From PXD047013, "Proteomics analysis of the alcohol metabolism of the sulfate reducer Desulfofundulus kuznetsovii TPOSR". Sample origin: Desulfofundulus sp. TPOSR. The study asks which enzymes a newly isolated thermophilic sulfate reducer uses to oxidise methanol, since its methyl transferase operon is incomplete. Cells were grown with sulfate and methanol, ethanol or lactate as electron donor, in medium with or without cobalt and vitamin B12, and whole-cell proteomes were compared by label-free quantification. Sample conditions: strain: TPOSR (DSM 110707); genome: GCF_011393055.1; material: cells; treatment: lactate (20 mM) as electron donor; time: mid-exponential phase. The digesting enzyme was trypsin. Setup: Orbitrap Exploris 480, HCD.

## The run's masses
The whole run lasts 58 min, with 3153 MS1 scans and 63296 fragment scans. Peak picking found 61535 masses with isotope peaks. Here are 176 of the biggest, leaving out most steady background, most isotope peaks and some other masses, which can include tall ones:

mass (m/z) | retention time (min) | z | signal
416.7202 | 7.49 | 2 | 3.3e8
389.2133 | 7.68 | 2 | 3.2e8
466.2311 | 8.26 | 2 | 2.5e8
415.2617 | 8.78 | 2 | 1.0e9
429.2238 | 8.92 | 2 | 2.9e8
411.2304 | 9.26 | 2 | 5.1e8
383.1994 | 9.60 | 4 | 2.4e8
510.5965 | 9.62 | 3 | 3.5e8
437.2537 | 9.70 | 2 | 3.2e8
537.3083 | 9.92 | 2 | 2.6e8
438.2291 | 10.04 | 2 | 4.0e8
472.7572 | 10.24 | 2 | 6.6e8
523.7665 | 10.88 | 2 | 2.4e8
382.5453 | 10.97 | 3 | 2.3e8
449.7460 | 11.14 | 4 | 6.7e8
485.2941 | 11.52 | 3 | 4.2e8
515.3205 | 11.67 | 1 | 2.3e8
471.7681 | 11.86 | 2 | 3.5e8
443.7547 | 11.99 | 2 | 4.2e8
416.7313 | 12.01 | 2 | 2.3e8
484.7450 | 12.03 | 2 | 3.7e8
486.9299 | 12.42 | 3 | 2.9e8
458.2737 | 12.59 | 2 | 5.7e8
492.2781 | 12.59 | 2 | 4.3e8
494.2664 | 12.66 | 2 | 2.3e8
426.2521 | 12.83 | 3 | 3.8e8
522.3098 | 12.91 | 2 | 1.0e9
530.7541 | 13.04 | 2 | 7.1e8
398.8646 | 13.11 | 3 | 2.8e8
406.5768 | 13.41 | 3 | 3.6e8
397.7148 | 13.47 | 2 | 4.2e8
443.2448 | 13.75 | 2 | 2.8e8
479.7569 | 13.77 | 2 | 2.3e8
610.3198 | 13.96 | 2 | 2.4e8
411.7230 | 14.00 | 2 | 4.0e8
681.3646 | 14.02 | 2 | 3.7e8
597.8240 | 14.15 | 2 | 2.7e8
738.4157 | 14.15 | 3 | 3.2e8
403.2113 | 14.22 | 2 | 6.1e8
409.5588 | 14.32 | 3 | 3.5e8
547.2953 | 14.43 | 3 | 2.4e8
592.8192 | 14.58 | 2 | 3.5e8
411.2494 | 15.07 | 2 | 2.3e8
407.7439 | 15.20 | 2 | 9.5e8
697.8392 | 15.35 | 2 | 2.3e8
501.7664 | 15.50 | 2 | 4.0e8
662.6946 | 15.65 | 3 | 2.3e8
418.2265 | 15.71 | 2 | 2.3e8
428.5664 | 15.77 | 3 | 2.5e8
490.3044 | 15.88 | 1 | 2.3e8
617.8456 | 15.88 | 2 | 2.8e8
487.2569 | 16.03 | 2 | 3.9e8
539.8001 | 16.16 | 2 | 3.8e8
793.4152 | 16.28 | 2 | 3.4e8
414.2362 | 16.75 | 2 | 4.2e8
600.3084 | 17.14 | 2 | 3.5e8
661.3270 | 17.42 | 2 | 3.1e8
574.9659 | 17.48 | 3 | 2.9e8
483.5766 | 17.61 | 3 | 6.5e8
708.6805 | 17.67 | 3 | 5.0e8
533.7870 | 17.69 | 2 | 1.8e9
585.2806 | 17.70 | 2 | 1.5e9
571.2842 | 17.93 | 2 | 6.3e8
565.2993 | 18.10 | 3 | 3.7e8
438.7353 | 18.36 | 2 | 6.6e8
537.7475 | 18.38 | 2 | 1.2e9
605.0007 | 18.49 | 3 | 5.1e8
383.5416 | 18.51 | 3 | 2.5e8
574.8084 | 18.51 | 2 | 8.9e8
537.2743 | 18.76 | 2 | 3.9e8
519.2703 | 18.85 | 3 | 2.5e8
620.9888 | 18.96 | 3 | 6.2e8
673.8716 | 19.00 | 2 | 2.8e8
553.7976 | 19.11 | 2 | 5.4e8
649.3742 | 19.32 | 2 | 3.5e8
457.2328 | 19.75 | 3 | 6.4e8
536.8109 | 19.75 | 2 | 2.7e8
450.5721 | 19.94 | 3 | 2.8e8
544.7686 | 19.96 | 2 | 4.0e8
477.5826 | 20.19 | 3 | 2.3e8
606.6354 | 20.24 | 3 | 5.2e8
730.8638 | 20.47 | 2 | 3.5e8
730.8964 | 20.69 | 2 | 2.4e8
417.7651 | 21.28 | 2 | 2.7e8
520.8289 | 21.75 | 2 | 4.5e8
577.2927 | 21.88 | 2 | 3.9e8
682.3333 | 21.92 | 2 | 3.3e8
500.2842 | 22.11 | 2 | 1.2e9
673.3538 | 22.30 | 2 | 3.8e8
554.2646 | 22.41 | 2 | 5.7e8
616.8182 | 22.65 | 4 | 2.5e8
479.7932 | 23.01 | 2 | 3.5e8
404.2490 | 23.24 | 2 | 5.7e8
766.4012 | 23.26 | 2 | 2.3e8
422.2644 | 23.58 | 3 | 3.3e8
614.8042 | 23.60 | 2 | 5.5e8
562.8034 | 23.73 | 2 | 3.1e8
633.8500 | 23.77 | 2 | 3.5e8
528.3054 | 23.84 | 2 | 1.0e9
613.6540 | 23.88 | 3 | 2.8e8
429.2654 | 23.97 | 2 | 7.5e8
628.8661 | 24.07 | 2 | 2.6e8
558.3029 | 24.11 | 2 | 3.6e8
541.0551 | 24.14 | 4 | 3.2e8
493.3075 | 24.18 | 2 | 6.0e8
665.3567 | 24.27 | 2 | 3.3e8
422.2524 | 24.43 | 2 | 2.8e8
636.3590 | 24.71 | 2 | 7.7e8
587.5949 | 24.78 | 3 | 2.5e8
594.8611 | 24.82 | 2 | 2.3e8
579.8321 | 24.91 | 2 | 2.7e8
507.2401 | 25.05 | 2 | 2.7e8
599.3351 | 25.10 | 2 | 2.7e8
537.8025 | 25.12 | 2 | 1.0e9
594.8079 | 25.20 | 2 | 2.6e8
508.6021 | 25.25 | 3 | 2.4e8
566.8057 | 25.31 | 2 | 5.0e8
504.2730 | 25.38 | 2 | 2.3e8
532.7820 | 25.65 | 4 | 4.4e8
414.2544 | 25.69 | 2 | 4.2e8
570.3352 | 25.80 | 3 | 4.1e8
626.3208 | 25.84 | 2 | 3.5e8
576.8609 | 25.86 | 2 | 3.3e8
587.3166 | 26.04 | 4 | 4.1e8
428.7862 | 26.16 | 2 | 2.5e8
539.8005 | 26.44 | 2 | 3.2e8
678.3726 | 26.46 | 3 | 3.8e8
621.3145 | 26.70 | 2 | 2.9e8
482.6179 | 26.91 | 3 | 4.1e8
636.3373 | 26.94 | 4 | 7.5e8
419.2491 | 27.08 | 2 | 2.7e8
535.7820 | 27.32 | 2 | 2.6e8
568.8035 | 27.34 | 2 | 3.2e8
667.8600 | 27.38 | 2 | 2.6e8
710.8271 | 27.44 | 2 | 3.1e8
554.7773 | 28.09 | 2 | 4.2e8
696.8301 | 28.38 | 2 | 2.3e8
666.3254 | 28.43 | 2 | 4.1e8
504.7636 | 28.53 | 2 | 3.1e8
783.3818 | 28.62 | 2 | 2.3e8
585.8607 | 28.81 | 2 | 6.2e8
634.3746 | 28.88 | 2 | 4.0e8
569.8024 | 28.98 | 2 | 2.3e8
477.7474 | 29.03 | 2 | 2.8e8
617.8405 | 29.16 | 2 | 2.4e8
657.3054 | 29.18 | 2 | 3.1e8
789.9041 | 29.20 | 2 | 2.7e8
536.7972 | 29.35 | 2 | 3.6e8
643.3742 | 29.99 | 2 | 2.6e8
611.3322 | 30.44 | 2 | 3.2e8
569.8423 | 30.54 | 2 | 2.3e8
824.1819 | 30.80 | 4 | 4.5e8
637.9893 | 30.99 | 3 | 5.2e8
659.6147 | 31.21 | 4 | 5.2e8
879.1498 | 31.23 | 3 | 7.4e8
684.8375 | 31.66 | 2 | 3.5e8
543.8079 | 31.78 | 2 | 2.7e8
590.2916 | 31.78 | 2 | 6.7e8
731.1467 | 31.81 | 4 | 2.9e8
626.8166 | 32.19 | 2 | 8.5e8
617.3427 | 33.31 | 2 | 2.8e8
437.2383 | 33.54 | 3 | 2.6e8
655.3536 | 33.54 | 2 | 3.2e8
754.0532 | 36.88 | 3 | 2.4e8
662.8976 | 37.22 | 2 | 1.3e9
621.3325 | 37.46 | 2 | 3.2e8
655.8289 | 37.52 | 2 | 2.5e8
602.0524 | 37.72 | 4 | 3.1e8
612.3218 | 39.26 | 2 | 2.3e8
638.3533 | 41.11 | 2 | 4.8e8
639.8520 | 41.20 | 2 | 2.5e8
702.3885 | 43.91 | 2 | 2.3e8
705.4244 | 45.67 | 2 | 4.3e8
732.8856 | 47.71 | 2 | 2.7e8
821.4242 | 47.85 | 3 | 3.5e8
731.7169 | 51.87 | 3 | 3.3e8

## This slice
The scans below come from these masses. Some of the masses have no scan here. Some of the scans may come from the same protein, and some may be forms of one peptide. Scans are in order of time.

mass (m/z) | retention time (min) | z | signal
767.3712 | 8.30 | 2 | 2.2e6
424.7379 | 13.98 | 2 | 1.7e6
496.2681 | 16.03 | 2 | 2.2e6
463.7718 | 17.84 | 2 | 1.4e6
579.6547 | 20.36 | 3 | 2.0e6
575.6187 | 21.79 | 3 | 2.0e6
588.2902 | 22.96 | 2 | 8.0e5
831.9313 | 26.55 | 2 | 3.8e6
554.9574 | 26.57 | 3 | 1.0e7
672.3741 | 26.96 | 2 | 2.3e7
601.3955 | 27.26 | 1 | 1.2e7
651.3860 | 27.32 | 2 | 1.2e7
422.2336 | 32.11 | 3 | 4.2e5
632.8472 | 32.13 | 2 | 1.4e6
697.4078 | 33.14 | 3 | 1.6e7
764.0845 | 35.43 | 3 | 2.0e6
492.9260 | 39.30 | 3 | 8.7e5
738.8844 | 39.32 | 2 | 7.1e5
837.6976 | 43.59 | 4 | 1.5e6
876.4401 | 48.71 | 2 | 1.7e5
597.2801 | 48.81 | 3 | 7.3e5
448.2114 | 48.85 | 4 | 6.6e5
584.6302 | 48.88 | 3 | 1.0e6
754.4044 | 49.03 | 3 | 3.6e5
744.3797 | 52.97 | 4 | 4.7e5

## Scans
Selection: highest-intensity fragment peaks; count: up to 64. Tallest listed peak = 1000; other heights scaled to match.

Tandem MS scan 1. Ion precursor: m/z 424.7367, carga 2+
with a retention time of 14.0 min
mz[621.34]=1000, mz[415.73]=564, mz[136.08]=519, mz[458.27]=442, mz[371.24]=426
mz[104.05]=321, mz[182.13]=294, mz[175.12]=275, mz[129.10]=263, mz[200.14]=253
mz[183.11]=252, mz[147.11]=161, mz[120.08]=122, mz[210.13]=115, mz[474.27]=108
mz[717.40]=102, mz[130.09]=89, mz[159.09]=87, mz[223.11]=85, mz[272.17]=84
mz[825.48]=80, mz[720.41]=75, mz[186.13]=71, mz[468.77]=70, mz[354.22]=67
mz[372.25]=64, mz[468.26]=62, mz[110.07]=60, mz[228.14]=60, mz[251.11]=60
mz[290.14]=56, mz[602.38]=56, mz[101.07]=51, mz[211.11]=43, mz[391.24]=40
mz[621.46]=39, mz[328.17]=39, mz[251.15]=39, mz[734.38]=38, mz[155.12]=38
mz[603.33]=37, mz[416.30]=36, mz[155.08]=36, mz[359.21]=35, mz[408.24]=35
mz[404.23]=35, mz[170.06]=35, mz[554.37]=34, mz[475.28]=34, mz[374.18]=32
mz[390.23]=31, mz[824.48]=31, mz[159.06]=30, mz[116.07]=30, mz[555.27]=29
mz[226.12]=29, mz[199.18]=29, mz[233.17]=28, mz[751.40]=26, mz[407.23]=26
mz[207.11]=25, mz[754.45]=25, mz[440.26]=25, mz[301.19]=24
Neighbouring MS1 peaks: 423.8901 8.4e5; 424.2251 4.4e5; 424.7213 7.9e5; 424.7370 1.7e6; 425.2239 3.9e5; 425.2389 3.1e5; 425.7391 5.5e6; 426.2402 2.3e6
Suggested sequence: QVYSPVR [90%]
Matched peaks:
621.34,y5
415.73,prec-H2O^2
136.08,immonium Y
458.27,y4
371.24,y3
175.12,y1
200.14,a2
210.13,b2-H2O
223.11,internal YS-CO
720.41,y6
228.14,b2
251.11,internal YS
101.07,a1
211.11,b2-NH3
603.33,y5-H2O
440.26,y4-H2O

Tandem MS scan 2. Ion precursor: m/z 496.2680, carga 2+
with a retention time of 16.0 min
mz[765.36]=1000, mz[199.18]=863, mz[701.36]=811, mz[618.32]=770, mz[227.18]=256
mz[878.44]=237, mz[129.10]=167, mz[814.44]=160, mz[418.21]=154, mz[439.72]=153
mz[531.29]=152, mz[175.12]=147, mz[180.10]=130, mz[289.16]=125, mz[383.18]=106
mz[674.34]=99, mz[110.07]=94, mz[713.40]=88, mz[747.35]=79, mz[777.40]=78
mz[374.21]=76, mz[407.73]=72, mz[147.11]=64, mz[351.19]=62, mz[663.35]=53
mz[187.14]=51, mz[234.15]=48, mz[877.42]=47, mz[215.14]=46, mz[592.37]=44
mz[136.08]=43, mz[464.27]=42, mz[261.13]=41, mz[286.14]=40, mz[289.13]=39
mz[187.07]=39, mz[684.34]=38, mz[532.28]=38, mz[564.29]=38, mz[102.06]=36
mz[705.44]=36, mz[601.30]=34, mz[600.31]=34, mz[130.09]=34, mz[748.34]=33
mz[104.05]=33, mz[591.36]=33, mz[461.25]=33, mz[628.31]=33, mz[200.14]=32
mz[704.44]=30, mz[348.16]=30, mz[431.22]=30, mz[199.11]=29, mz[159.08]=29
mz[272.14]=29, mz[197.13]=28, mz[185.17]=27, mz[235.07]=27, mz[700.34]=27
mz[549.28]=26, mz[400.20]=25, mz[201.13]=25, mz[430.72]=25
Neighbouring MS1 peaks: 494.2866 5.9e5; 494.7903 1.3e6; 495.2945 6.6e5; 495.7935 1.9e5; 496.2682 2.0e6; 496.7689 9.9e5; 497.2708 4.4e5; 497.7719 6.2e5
Suggested sequence: IIM[+15.9949]SLENR [99%]
Matched peaks:
765.36,y6
199.18,a2
701.36,y6-CH4SO
618.32,y5
227.18,b2
878.44,y7
814.44,y7-CH4SO
418.21,y3
439.72,y7^2
531.29,y4
175.12,y1
289.16,y2
383.18,y6^2
747.35,y6-H2O
374.21,b3
407.73,y7-CH4SO^2
351.19,y6-CH4SO^2
464.27,prec-CH4SO^2
261.13,internal IM[+15.9949]
102.06,immonium E
601.30,y5-NH3
600.31,y5-H2O
748.34,y6-NH3
104.05,immonium M
461.25,b4
348.16,internal IM[+15.9949]S
431.22,y7-NH3^2
272.14,y2-NH3
235.07,internal M[+15.9949]S
400.20,y3-H2O
201.13,internal SL
430.72,y7-H2O^2

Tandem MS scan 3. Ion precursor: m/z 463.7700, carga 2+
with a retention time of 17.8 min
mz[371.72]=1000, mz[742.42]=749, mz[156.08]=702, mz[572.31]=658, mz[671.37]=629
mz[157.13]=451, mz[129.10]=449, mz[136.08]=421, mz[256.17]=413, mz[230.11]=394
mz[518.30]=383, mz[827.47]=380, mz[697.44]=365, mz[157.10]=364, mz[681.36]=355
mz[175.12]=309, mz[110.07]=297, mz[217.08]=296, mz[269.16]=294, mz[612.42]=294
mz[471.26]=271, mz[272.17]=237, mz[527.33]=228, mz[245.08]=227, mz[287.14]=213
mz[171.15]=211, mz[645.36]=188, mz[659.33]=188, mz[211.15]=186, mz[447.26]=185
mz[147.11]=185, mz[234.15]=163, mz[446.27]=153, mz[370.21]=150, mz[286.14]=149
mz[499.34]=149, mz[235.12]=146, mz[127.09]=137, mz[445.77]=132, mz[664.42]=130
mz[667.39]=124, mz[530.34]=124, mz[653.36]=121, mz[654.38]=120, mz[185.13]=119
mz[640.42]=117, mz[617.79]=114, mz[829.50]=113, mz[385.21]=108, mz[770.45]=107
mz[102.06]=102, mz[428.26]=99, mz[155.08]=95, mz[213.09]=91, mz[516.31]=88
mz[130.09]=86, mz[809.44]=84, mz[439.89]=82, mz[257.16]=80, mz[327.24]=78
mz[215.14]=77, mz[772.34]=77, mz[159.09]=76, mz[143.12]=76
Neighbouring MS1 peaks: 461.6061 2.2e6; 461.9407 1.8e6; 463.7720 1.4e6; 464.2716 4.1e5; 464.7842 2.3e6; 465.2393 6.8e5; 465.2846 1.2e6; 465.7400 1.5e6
Suggested sequence: VGVVTTTLH [99%]
Matched peaks:
156.08,y1
572.31,y5
671.37,y6
129.10,a2
256.17,b3
827.47,y8
157.10,b2
110.07,immonium H
269.16,y2
471.26,y4
370.21,y3
653.36,y6-H2O
770.45,y7
809.44,y8-H2O

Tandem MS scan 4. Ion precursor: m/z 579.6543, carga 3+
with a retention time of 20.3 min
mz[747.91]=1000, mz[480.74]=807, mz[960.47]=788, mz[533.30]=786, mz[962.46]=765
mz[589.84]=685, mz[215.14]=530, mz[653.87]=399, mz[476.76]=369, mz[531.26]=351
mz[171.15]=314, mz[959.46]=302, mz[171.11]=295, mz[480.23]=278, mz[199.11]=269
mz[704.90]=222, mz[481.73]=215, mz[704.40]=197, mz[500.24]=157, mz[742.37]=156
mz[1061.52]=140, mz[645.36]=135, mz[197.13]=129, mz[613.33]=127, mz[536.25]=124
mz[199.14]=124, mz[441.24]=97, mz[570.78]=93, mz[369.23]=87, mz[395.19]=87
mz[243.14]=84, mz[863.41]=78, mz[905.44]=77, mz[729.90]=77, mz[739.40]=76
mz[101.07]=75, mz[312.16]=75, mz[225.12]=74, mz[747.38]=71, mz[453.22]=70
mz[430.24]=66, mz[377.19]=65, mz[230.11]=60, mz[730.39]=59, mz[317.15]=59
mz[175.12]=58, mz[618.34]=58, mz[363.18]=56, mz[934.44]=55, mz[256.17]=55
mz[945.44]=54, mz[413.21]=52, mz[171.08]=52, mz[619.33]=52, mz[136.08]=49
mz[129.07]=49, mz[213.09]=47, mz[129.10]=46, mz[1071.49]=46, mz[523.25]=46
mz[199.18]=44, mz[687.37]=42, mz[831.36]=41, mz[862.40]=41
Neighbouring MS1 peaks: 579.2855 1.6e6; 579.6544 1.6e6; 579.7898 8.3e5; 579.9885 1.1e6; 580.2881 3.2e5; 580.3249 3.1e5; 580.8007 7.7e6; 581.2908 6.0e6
Suggested sequence: EISTQILAQNGGRPPR [99%]
Matched peaks:
747.91,y14^2
533.30,y10^2
589.84,y11^2
215.14,a2
653.87,y12^2
476.76,y9^2
704.90,y13^2 isotope
704.40,y13^2
645.36,y12-NH3^2
441.24,y8^2
369.23,y3
243.14,b2
739.40,y14-NH3^2
101.07,immonium Q
312.16,b3-H2O
225.12,b2-H2O
317.15,internal STQ
175.12,y1
413.21,b4-H2O

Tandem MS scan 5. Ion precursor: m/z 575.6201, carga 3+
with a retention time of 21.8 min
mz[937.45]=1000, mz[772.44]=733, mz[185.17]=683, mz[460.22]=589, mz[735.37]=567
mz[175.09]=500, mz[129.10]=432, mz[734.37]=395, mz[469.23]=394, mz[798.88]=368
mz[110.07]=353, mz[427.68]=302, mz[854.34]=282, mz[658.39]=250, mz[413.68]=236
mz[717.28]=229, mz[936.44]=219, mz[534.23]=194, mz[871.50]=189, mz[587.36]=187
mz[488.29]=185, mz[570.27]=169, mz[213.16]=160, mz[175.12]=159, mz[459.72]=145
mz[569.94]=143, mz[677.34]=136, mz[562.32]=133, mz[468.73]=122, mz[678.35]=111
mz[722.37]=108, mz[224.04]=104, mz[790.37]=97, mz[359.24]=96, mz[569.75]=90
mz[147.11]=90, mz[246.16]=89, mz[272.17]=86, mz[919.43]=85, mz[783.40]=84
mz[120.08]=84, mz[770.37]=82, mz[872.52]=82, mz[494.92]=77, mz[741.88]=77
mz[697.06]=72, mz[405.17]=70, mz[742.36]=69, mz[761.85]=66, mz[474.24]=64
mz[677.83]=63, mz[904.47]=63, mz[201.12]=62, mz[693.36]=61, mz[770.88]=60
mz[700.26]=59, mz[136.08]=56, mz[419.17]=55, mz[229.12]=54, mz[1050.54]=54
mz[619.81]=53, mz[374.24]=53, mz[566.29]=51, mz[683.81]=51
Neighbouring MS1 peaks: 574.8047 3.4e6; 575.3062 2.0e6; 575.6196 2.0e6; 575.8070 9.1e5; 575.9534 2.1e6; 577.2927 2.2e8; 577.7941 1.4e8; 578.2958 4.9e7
Suggested sequence: KGWDDDHVNAVELAR [99%]
Matched peaks:
772.44,y7
469.23,b4-H2O
798.88,y14^2
110.07,immonium H
427.68,b7^2
854.34,b7
658.39,y6
717.28,b6
534.23,b9^2
871.50,y8
587.36,y5
488.29,y4
175.12,y1
569.94,prec-NH3^3
790.37,y14-NH3^2
359.24,y3
569.75,b10^2
246.16,y2
770.37,y13^2
761.85,y13-NH3^2
700.26,b6-NH3
419.17,b7-NH3^2
619.81,y11^2
683.81,b12^2

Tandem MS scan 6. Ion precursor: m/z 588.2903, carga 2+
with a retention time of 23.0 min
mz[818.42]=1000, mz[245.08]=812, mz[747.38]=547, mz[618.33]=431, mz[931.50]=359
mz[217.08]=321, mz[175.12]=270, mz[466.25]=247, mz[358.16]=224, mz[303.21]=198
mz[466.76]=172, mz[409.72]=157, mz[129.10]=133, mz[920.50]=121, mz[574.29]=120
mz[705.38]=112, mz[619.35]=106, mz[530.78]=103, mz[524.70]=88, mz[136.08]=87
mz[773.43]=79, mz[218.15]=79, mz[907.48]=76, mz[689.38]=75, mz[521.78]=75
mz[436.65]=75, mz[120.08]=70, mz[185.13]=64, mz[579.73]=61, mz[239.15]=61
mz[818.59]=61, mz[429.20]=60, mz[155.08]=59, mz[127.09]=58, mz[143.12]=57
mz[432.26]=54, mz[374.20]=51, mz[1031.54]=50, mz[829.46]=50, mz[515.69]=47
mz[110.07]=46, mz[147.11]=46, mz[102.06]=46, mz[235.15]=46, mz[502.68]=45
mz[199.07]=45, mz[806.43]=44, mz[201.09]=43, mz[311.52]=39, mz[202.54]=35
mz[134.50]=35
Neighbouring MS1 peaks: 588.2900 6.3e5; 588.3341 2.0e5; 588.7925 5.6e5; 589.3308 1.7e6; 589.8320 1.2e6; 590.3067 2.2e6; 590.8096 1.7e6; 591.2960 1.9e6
Suggested sequence: DELAEWEKR [99%]
Matched peaks:
818.42,y6
245.08,b2
747.38,y5
618.33,y4
931.50,y7
217.08,a2
175.12,y1
466.25,y7^2
358.16,b3
303.21,y2
409.72,y6^2
530.78,y8^2
521.78,y8-H2O^2
185.13,internal LA
429.20,b4
432.26,y3
374.20,y5^2
102.06,immonium E
201.09,internal AE

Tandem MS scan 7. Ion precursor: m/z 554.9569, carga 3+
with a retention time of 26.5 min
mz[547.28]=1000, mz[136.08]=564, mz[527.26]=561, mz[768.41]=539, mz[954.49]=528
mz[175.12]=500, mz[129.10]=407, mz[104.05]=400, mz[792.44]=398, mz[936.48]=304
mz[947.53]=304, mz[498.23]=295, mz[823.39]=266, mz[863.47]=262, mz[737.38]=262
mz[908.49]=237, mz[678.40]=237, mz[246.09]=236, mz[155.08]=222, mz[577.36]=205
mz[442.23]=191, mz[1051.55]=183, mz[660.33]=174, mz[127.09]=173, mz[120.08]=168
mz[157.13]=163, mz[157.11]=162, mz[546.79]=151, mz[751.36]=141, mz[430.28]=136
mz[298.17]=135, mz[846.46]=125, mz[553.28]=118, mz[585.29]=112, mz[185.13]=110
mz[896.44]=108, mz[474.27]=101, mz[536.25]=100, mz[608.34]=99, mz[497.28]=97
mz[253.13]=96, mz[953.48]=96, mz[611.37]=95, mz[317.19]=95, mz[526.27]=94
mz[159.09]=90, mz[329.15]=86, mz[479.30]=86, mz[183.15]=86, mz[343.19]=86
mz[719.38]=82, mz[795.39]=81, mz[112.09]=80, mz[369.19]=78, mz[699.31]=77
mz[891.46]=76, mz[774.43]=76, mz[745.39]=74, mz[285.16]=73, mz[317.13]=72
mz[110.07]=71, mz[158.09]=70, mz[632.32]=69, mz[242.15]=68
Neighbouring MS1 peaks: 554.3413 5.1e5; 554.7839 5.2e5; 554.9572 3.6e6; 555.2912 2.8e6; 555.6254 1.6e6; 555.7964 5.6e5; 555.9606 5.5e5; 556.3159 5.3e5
Suggested sequence: GPLGNNYPIEEFKGK [90%]
Matched peaks:
547.28,y9-NH3^2
136.08,immonium Y
129.10,y1-H2O
947.53,y8
737.38,y6
155.08,b2
127.09,a2
120.08,immonium F
546.79,y9-H2O^2
553.28,b6
474.27,y8^2
536.25,b6-NH3
608.34,y5
479.30,y4
719.38,y6-H2O
795.39,b8-H2O
369.19,y6^2
699.31,b7-NH3
285.16,internal LGN

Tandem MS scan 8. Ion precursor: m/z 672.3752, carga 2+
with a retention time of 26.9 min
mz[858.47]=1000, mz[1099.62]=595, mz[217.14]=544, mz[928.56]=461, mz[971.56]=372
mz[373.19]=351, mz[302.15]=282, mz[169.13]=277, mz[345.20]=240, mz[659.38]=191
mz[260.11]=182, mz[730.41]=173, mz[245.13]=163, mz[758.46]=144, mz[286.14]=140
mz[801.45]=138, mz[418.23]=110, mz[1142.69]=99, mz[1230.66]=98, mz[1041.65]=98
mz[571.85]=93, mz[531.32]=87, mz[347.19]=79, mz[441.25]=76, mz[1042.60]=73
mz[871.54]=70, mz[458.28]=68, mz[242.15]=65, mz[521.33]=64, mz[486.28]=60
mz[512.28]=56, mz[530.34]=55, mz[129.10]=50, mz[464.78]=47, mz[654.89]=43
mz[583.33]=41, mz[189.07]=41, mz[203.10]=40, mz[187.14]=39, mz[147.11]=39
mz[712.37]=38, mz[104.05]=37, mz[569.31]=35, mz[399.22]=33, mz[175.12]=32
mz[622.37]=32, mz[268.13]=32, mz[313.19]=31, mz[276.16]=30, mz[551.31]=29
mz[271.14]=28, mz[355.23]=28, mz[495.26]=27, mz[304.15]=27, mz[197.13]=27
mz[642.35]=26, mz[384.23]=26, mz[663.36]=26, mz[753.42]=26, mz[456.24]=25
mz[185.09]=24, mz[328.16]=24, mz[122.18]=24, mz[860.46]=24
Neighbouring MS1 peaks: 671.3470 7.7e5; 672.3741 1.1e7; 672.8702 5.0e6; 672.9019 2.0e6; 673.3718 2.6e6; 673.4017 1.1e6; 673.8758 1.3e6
Suggested sequence: IMGAIGAAQLAAEK [99%]
Matched peaks:
858.47,y9
1099.62,y12
217.14,a2
971.56,y10
373.19,b4
302.15,b3
345.20,a4
659.38,y6
260.11,internal MGA
730.41,y7
245.13,b2
801.45,y8
418.23,y4
1230.66,y13
531.32,y5
347.19,y3
1042.60,y11
458.28,a5
242.15,internal QL
486.28,b5
129.10,y1-H2O
189.07,internal MG
147.11,y1
104.05,immonium M
313.19,internal AQL
276.16,y2
271.14,internal AAQ
642.35,y6-NH3
384.23,internal AAQL
328.16,internal GAAQ

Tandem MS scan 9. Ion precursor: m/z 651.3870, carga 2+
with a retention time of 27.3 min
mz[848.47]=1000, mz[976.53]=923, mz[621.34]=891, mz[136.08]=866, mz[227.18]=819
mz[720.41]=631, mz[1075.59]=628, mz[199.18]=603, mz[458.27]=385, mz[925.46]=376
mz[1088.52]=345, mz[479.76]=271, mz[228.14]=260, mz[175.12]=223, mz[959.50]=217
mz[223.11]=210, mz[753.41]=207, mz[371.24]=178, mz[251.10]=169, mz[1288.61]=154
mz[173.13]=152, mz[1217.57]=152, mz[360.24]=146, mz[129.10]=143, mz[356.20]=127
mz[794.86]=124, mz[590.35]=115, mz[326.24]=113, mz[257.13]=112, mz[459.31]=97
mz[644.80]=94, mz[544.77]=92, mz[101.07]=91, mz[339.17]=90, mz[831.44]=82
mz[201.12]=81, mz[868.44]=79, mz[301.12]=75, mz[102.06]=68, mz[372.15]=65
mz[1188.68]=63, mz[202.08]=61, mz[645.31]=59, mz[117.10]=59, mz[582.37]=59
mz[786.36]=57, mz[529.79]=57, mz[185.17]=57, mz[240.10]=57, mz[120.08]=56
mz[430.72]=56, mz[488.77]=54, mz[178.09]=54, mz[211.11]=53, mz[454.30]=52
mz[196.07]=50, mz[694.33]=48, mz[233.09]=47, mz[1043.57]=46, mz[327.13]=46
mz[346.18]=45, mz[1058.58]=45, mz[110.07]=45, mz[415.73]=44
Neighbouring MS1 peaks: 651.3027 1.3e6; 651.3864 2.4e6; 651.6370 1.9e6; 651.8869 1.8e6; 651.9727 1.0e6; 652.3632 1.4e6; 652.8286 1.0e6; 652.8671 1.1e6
Against scan 1, this peptide measures about 453.30 Da heavier. The peaks in common include scan 1's y1, y3, y4, y5 and y6.
Suggested sequence: LLVQQVYSPVR [99%]
Matched peaks:
848.47,y7
976.53,y8
621.34,y5
136.08,immonium Y
227.18,b2
720.41,y6
1075.59,y9
199.18,a2
458.27,y4
479.76,y8-H2O^2
228.14,internal VQ
175.12,y1
959.50,y8-NH3
371.24,y3
356.20,internal VQQ
326.24,b3
257.13,internal QQ
101.07,immonium Q
831.44,y7-NH3
1188.68,y10
582.37,b5
529.79,y9-NH3^2
488.77,y8^2
454.30,b4
415.73,y7-H2O^2
Apparently also in the isolation window: YSISNTAEYGDYMVGKR (3+, m/z 651.97): b2 251.10, y3 360.24, y4 459.31, y5 590.35, y6 753.41, y7 868.44, y8 925.46, y9 1088.52, y10 1217.57, y11 1288.61

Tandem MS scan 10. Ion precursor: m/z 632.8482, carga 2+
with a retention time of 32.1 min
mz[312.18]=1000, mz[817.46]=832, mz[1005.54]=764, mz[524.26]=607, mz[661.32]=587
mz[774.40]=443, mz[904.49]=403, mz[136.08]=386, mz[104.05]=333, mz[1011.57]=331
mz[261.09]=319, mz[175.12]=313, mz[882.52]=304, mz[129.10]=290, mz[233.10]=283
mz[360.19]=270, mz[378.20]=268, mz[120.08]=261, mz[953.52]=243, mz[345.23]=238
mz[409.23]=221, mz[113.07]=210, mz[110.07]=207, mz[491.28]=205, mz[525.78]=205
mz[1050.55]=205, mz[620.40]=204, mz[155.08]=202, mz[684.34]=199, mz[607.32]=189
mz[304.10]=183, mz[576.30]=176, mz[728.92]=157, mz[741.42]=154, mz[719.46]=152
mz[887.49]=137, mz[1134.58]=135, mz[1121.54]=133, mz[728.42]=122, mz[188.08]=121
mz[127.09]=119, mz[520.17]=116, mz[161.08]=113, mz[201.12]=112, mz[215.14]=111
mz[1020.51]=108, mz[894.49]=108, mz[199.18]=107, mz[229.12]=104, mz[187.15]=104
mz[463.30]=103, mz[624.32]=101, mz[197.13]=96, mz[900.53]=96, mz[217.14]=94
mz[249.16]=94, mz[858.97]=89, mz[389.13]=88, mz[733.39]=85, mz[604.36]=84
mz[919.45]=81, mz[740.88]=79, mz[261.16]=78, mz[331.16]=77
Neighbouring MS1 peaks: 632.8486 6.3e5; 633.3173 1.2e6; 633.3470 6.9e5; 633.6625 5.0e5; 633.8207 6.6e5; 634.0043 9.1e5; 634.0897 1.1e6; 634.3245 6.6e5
Suggested sequence: ITYILHPDHR [99%]
Matched peaks:
312.18,y2
524.26,y4
661.32,y5
774.40,y6
136.08,immonium Y
175.12,y1
360.19,b3-H2O
378.20,b3
953.52,b8
110.07,immonium H
491.28,b4
525.78,y8^2
1050.55,y8
576.30,y9^2
887.49,y7
1134.58,y9-NH3
215.14,b2
187.15,a2
463.30,a4
197.13,b2-H2O
331.16,y5^2

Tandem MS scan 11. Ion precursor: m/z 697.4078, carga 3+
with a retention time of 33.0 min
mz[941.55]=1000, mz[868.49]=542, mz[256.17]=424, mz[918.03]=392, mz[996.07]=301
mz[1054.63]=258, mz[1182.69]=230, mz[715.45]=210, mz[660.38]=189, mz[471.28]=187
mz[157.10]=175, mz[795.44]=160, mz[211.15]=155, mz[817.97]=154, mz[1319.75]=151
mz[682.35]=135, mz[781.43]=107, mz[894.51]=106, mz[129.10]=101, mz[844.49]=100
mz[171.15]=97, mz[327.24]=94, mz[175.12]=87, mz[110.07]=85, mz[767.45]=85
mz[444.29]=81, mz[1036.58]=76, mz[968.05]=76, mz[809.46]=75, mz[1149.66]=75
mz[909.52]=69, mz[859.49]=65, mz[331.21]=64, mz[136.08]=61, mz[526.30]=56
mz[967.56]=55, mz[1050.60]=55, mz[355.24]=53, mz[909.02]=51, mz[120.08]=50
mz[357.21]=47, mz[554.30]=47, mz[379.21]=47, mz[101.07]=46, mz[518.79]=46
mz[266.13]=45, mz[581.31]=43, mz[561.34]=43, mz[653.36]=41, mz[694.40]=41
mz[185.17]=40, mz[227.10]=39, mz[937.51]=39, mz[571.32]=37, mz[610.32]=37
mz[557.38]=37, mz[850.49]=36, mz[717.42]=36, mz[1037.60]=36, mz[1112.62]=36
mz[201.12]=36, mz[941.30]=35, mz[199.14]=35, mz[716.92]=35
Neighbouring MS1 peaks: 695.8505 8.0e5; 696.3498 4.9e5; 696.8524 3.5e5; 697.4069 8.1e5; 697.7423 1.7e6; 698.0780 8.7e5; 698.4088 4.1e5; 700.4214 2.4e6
Suggested sequence: not identified

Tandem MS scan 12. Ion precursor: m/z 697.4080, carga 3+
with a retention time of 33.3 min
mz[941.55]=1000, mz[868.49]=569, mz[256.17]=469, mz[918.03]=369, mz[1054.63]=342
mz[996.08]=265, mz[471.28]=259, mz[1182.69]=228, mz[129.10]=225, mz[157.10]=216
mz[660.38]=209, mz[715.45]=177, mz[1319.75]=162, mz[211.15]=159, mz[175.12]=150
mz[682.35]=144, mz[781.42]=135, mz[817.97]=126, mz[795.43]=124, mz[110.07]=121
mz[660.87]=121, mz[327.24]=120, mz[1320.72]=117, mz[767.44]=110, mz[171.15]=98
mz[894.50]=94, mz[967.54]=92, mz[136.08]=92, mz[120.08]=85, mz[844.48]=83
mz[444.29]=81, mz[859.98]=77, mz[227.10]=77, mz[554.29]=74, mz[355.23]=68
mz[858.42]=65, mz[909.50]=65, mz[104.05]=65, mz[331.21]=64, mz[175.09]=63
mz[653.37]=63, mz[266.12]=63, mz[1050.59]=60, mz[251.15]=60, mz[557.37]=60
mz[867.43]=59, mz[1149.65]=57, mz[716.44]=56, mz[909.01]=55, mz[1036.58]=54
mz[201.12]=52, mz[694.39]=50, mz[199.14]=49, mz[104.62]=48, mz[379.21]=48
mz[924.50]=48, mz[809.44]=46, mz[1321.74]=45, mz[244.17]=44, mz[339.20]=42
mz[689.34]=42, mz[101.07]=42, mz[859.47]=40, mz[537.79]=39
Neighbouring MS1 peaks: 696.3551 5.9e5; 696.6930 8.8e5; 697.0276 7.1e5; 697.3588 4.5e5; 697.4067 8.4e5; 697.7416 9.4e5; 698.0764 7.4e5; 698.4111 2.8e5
Suggested sequence: unknown

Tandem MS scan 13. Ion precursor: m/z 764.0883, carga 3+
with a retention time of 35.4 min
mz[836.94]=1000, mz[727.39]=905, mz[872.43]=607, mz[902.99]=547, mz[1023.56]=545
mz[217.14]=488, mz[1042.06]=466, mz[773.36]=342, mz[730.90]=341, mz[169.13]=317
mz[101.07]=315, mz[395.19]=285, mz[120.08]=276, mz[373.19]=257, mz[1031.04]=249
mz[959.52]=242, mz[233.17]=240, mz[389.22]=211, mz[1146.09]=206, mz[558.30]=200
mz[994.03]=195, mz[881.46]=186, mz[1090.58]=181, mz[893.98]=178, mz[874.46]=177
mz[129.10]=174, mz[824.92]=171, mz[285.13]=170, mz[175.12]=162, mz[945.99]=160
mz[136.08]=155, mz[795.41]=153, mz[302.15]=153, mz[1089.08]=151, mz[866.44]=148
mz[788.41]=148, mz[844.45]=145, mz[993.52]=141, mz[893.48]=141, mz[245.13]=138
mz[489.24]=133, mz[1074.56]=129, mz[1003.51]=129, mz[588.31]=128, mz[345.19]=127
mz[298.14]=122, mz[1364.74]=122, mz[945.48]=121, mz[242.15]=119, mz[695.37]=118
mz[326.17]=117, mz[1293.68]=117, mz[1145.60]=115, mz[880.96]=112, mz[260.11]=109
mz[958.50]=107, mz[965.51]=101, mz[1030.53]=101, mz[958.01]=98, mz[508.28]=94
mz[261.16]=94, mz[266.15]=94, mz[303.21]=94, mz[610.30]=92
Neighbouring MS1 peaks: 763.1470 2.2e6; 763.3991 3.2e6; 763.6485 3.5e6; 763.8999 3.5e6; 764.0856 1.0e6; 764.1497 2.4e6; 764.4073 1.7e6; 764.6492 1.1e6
Against scan 8, the neutral mass is about 946.51 Da heavier. Shared peaks include scan 8's b2, b3 and b4. Shifted by that mass: that scan's y3 to 1293.68 (y13 here), y4 to 1364.74 (y14 here).
Suggested sequence: IMGAIGAAQLAAEKVAGTGQTGFK [90%]
Matched peaks:
902.99,y19^2
1023.56,y22^2
217.14,a2
730.90,y15-NH3^2
101.07,immonium Q
120.08,immonium F
373.19,b4
959.52,y20^2
893.98,y19-H2O^2
874.46,y18^2
129.10,y1-H2O
795.41,y8
302.15,b3
1089.08,y23^2
866.44,y9
245.13,b2
345.19,a4
1364.74,y14
242.15,internal GAI
1293.68,y13
260.11,internal MGA
965.51,y10

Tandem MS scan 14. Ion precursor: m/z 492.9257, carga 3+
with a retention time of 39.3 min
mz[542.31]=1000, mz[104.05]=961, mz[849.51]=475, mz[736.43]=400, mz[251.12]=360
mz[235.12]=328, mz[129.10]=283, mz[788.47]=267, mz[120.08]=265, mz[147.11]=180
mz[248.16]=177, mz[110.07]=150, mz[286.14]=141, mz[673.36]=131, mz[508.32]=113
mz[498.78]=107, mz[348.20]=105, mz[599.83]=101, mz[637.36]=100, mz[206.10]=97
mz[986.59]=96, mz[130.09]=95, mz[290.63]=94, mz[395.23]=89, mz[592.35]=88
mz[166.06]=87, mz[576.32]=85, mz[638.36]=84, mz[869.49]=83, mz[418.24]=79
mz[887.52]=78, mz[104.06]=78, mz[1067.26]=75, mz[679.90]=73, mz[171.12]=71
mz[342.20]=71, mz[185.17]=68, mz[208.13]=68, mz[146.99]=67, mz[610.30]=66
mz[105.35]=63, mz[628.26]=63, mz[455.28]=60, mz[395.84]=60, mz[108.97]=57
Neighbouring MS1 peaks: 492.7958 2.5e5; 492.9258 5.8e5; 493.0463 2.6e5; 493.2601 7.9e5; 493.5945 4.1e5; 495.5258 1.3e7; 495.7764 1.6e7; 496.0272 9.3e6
Suggested sequence: MFDPHLVELFTK [99%]
Matched peaks:
542.31,y9^2
104.05,immonium M
849.51,y7
736.43,y6
251.12,a2
235.12,internal PH
129.10,y1-H2O
120.08,immonium F
147.11,y1
248.16,y2
110.07,immonium H
673.36,y11^2
508.32,y4
348.20,internal PHL
599.83,y10^2
637.36,y5
130.09,y1-NH3
395.23,y3
576.32,internal PHLVE
342.20,internal LVE
628.26,b5

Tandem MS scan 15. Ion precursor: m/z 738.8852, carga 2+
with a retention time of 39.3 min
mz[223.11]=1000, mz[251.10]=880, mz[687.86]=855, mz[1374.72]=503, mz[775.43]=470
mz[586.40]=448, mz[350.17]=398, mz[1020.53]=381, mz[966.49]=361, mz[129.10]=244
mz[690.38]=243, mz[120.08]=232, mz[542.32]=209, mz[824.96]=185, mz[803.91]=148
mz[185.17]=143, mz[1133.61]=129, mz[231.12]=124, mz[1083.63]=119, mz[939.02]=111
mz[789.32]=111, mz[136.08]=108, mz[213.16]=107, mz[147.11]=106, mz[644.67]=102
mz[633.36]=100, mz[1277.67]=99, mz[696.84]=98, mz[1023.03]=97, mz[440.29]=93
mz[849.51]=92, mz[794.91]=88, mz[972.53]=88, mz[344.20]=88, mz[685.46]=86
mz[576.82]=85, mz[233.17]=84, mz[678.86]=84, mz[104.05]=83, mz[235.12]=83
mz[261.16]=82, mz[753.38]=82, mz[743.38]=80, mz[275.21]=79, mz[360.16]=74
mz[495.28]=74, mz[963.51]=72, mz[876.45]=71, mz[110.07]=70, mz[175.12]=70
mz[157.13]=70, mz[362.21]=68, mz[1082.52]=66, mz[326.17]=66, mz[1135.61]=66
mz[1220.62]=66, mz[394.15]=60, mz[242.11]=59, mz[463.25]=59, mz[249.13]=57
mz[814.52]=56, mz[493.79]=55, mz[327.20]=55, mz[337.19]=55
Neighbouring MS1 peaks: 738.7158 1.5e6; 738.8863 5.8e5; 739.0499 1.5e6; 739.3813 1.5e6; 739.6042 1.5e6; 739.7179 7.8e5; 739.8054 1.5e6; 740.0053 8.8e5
Same neutral mass as scan 14, in a different charge state and at about the same time. Recurring here: scan 14's y1, y7 and y9^2.
Suggested sequence: MFDPHLVELFTK [90%]
Matched peaks:
129.10,y1-H2O
120.08,immonium F
542.32,y9^2
1083.63,y9
147.11,y1
849.51,y7
104.05,immonium M
110.07,immonium H
394.15,b3
493.79,y8^2

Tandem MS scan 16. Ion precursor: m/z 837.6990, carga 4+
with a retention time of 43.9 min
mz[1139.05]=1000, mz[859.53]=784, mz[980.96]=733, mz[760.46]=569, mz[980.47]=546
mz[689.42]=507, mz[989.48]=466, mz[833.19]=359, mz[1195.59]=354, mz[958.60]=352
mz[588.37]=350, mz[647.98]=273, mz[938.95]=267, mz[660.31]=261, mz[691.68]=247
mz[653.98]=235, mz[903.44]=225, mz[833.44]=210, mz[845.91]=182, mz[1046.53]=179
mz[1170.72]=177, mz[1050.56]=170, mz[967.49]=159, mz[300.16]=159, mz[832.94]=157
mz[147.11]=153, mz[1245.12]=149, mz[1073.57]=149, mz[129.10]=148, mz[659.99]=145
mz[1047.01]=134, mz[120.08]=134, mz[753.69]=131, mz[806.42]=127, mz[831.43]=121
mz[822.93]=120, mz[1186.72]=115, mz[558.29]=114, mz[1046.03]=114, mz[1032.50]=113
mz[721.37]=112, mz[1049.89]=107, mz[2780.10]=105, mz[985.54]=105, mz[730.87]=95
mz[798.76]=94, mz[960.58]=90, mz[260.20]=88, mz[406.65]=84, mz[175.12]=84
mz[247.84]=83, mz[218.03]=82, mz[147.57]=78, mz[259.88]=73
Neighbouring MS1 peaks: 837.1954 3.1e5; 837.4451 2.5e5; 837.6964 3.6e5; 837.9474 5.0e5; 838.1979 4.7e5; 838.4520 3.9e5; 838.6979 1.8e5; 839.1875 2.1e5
Suggested sequence: unidentified

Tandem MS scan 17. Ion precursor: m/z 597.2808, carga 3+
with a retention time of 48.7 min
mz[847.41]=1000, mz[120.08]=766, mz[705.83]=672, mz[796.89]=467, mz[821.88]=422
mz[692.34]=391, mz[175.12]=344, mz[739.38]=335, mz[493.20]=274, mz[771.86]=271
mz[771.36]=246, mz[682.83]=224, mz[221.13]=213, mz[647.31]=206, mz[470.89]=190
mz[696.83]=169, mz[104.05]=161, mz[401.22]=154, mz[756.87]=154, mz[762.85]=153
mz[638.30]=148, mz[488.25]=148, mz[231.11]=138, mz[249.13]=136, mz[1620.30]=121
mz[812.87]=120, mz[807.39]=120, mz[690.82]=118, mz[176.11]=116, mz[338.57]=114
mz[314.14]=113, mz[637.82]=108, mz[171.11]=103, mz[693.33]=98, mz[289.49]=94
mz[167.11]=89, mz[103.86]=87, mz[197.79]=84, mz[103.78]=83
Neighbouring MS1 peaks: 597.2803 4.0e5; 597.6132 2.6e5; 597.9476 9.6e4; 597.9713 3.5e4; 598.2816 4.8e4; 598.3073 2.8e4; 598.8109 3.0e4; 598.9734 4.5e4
Suggested sequence: FTMPVLEELGFSPER and a calcium ion in place of two protons (+37.947 Da), position not fixed by the fragments [90%]
Matched peaks:
120.08,immonium F
705.83,y12^2
821.88,y14^2
692.34,y6
175.12,y1
771.86,y13^2 isotope
771.36,y13^2
221.13,a2
470.89,y12^3
696.83,y12-H2O^2
104.05,immonium M
401.22,y3
762.85,y13-NH3^2
488.25,y4
231.11,b2-H2O
249.13,b2
812.87,y14-H2O^2
314.14,internal SPE
171.11,internal LG

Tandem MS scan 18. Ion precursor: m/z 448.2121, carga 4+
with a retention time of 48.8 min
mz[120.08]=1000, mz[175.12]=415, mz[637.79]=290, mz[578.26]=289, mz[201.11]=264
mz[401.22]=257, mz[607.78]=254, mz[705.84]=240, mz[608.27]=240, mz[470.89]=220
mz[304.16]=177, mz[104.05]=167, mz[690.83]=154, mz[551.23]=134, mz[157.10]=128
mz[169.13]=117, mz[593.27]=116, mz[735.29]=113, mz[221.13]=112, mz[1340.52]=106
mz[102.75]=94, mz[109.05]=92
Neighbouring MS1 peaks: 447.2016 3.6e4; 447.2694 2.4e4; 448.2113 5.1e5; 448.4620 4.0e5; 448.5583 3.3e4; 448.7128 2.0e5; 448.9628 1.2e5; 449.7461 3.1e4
Suggested sequence: FTMPVLEELGFSPER with a calcium ion in place of two protons (+37.947 Da); the site is not settled [40%]; something else [60%]
Matched peaks:
120.08,immonium F
175.12,y1
201.11,y3^2
401.22,y3
607.78,y10^2
705.84,y12^2
304.16,y2
104.05,immonium M
551.23,y9^2
221.13,a2

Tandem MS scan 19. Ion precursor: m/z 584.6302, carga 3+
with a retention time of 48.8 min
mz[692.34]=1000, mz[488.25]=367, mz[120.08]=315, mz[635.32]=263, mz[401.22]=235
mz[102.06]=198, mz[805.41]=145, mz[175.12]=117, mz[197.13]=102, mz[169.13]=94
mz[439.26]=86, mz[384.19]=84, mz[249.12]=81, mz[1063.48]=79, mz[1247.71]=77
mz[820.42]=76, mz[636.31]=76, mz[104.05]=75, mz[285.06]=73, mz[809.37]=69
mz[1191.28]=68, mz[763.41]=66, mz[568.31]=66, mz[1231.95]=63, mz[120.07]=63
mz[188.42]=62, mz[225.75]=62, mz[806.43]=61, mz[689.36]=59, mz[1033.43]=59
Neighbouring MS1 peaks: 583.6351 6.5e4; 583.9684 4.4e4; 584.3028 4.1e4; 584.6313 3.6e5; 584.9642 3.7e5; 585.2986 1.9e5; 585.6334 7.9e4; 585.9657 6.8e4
Relative to scan 17, this peptide measures about 37.95 Da lighter. The peaks in common include scan 17's b2, y1, y3, y4 and y6.
Suggested sequence: FTMPVLEELGFSPER [99%]
Matched peaks:
692.34,y6
488.25,y4
120.08,immonium F
635.32,y5
401.22,y3
102.06,immonium E
805.41,y7
175.12,y1
197.13,internal PV
169.13,internal PV-CO
439.26,internal PVLE
384.19,y3-NH3
249.12,b2
104.05,immonium M
689.36,b6

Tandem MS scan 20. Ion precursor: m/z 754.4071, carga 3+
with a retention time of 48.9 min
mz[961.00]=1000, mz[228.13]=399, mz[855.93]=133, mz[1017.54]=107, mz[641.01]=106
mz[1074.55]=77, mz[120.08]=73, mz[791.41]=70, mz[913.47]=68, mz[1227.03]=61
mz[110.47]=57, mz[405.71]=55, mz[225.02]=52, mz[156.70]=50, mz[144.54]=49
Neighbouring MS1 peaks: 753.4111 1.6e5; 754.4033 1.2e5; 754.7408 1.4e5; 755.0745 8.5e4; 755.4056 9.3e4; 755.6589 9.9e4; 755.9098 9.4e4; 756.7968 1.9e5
Suggested sequence: LNIPIEQFGELALQSTNPVR with a sodium ion in place of a proton (+21.982 Da) (unlocalised) [40%]; something else [60%]
Matched peaks:
961.00,y17^2
228.13,b2
855.93,y15^2
1017.54,y18^2
1074.55,y19^2
120.08,immonium F
791.41,y14^2

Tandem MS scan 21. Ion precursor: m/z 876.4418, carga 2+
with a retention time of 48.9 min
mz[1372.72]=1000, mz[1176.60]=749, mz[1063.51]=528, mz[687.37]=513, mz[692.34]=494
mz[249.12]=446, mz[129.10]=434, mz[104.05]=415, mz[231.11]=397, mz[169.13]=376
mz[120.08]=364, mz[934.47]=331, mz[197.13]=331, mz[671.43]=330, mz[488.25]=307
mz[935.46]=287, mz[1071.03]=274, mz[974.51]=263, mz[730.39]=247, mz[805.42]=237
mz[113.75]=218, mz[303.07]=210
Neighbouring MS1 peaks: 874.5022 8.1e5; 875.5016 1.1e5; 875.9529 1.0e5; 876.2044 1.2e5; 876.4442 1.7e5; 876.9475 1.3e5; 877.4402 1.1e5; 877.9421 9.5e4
Same neutral mass as scan 19, in a different charge state and at about the same time. The peaks in common include scan 19's b2, y4, y6 and y7.
Suggested sequence: FTMPVLEELGFSPER [99%]
Matched peaks:
1372.72,y12
1176.60,y10
1063.51,y9
692.34,y6
249.12,b2
104.05,immonium M
231.11,b2-H2O
169.13,internal PV-CO
120.08,immonium F
934.47,y8
197.13,internal PV
488.25,y4
805.42,y7

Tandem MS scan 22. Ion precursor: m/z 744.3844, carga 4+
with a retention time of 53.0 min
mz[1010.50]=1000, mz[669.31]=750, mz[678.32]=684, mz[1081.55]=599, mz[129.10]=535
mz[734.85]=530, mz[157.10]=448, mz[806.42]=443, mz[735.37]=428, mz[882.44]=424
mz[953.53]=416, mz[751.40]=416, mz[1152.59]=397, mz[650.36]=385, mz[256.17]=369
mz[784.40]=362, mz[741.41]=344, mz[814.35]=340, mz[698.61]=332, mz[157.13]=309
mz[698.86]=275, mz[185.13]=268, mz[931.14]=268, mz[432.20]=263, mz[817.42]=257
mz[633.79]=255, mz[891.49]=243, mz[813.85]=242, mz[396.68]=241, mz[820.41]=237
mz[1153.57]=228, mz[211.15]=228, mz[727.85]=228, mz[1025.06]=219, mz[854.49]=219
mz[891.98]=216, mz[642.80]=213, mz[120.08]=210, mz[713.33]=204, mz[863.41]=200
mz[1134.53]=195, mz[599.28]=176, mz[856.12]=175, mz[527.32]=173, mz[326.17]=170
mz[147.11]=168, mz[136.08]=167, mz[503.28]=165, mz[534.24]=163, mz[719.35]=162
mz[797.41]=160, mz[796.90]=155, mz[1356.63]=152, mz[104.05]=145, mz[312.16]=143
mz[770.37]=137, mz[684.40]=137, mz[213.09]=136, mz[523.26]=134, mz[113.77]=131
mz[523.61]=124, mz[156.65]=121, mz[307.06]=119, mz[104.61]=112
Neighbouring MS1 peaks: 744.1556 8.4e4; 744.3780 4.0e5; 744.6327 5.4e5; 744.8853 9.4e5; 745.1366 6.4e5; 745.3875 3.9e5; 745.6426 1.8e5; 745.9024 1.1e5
Suggested sequence: GVVPDVAAGHSLGEYSALVAAGAMTFADAVK [90%]
Matched peaks:
1010.50,y10
1081.55,y11
129.10,a2
157.10,b2
882.44,y8
751.40,y7
1152.59,y12
650.36,y6
256.17,b3
120.08,immonium F
147.11,y1
136.08,immonium Y
503.28,y5
796.90,b17-H2O^2
104.05,immonium M
312.16,internal VPD
770.37,b16^2

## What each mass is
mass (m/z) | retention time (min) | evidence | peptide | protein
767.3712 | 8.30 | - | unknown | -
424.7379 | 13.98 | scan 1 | QVYSPVR | Malonyl CoA-acyl carrier protein transacylase (A0A1M6EL53)
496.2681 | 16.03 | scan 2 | IIM[+15.9949]SLENR | NAD(P)H-flavin reductase (A0A1M6DM10)
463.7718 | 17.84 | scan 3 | VGVVTTTLH | NAD(P)H-flavin reductase (A0A1M6DM10)
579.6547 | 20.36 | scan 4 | EISTQILAQNGGRPPR | Cell division protein FtsA (A0A1M6AJ47)
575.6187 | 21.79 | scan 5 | KGWDDDHVNAVELAR | tRNA-dihydrouridine synthase (A0A1M6JXB2)
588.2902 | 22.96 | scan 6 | DELAEWEKR | NAD(P)H-flavin reductase (A0A1M6DM10)
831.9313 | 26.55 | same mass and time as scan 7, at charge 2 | GPLGNNYPIEEFKGK | NAD(P)H-flavin reductase (A0A1M6DM10)
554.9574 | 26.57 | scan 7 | GPLGNNYPIEEFKGK | NAD(P)H-flavin reductase (A0A1M6DM10)
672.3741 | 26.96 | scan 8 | IMGAIGAAQLAAEK | CoA-substrate-specific enzyme activase, putative (A0A1M6LK93)
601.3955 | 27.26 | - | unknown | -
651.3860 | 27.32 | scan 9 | LLVQQVYSPVR | Malonyl CoA-acyl carrier protein transacylase (A0A1M6EL53)
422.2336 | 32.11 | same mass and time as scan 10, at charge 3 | ITYILHPDHR | NAD(P)H-flavin reductase (A0A1M6DM10)
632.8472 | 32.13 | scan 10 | ITYILHPDHR | NAD(P)H-flavin reductase (A0A1M6DM10)
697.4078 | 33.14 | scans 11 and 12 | unknown | -
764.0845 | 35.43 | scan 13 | IMGAIGAAQLAAEKVAGTGQTGFK | CoA-substrate-specific enzyme activase, putative (A0A1M6LK93)
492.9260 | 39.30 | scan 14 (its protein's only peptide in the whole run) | MFDPHLVELFTK | Diguanylate cyclase (GGDEF) domain-containing protein/HDIG domain-containing protein (A0A1M6AMY1) (rests on one peptide)
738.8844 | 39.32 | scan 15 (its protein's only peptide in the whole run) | MFDPHLVELFTK | Diguanylate cyclase (GGDEF) domain-containing protein/HDIG domain-containing protein (A0A1M6AMY1) (rests on one peptide)
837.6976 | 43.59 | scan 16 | unknown | -
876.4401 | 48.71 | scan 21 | FTMPVLEELGFSPER | a variant or close relative of NAD(P)H-flavin reductase (A0A1M6DM10)
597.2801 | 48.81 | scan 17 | FTMPVLEELGFSPER plus a calcium ion in place of two protons (+37.947 Da), site not determined | a variant or close relative of NAD(P)H-flavin reductase (A0A1M6DM10)
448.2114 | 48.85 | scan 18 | FTMPVLEELGFSPER with a calcium ion in place of two protons (+37.947 Da); the site is not settled (only a guess) | a variant or close relative of NAD(P)H-flavin reductase (A0A1M6DM10), if the peptide is right
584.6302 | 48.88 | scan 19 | FTMPVLEELGFSPER | a variant or close relative of NAD(P)H-flavin reductase (A0A1M6DM10)
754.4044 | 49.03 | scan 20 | LNIPIEQFGELALQSTNPVR, carrying a sodium ion in place of a proton (+21.982 Da) at an undetermined site (only a guess) | CoA-substrate-specific enzyme activase, putative (A0A1M6LK93), if the peptide is right
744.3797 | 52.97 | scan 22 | GVVPDVAAGHSLGEYSALVAAGAMTFADAVK | Malonyl CoA-acyl carrier protein transacylase (A0A1M6EL53)

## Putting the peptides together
- Scans 1, 9 and 22: 3 peptides of Malonyl CoA-acyl carrier protein transacylase (SAMN02745219_01235, A0A1M6EL53, Desulfofundulus thermosubterraneus). These scans cover residues 80-110 and 244-254 of its 312 residues.
- Scans 2, 3, 6, 7, 10, 17, 19 and 21: 6 peptides of NAD(P)H-flavin reductase (SAMN02745219_00969, A0A1M6DM10, Desulfofundulus thermosubterraneus) or of its close relatives. Scan 18 may belong here too.
- Scans 8 and 13: 2 peptides of CoA-substrate-specific enzyme activase, putative (SAMN02745219_03170, A0A1M6LK93, Desulfofundulus thermosubterraneus). These scans cover residues 246-269 of its 317 residues. Scan 20 may belong here too.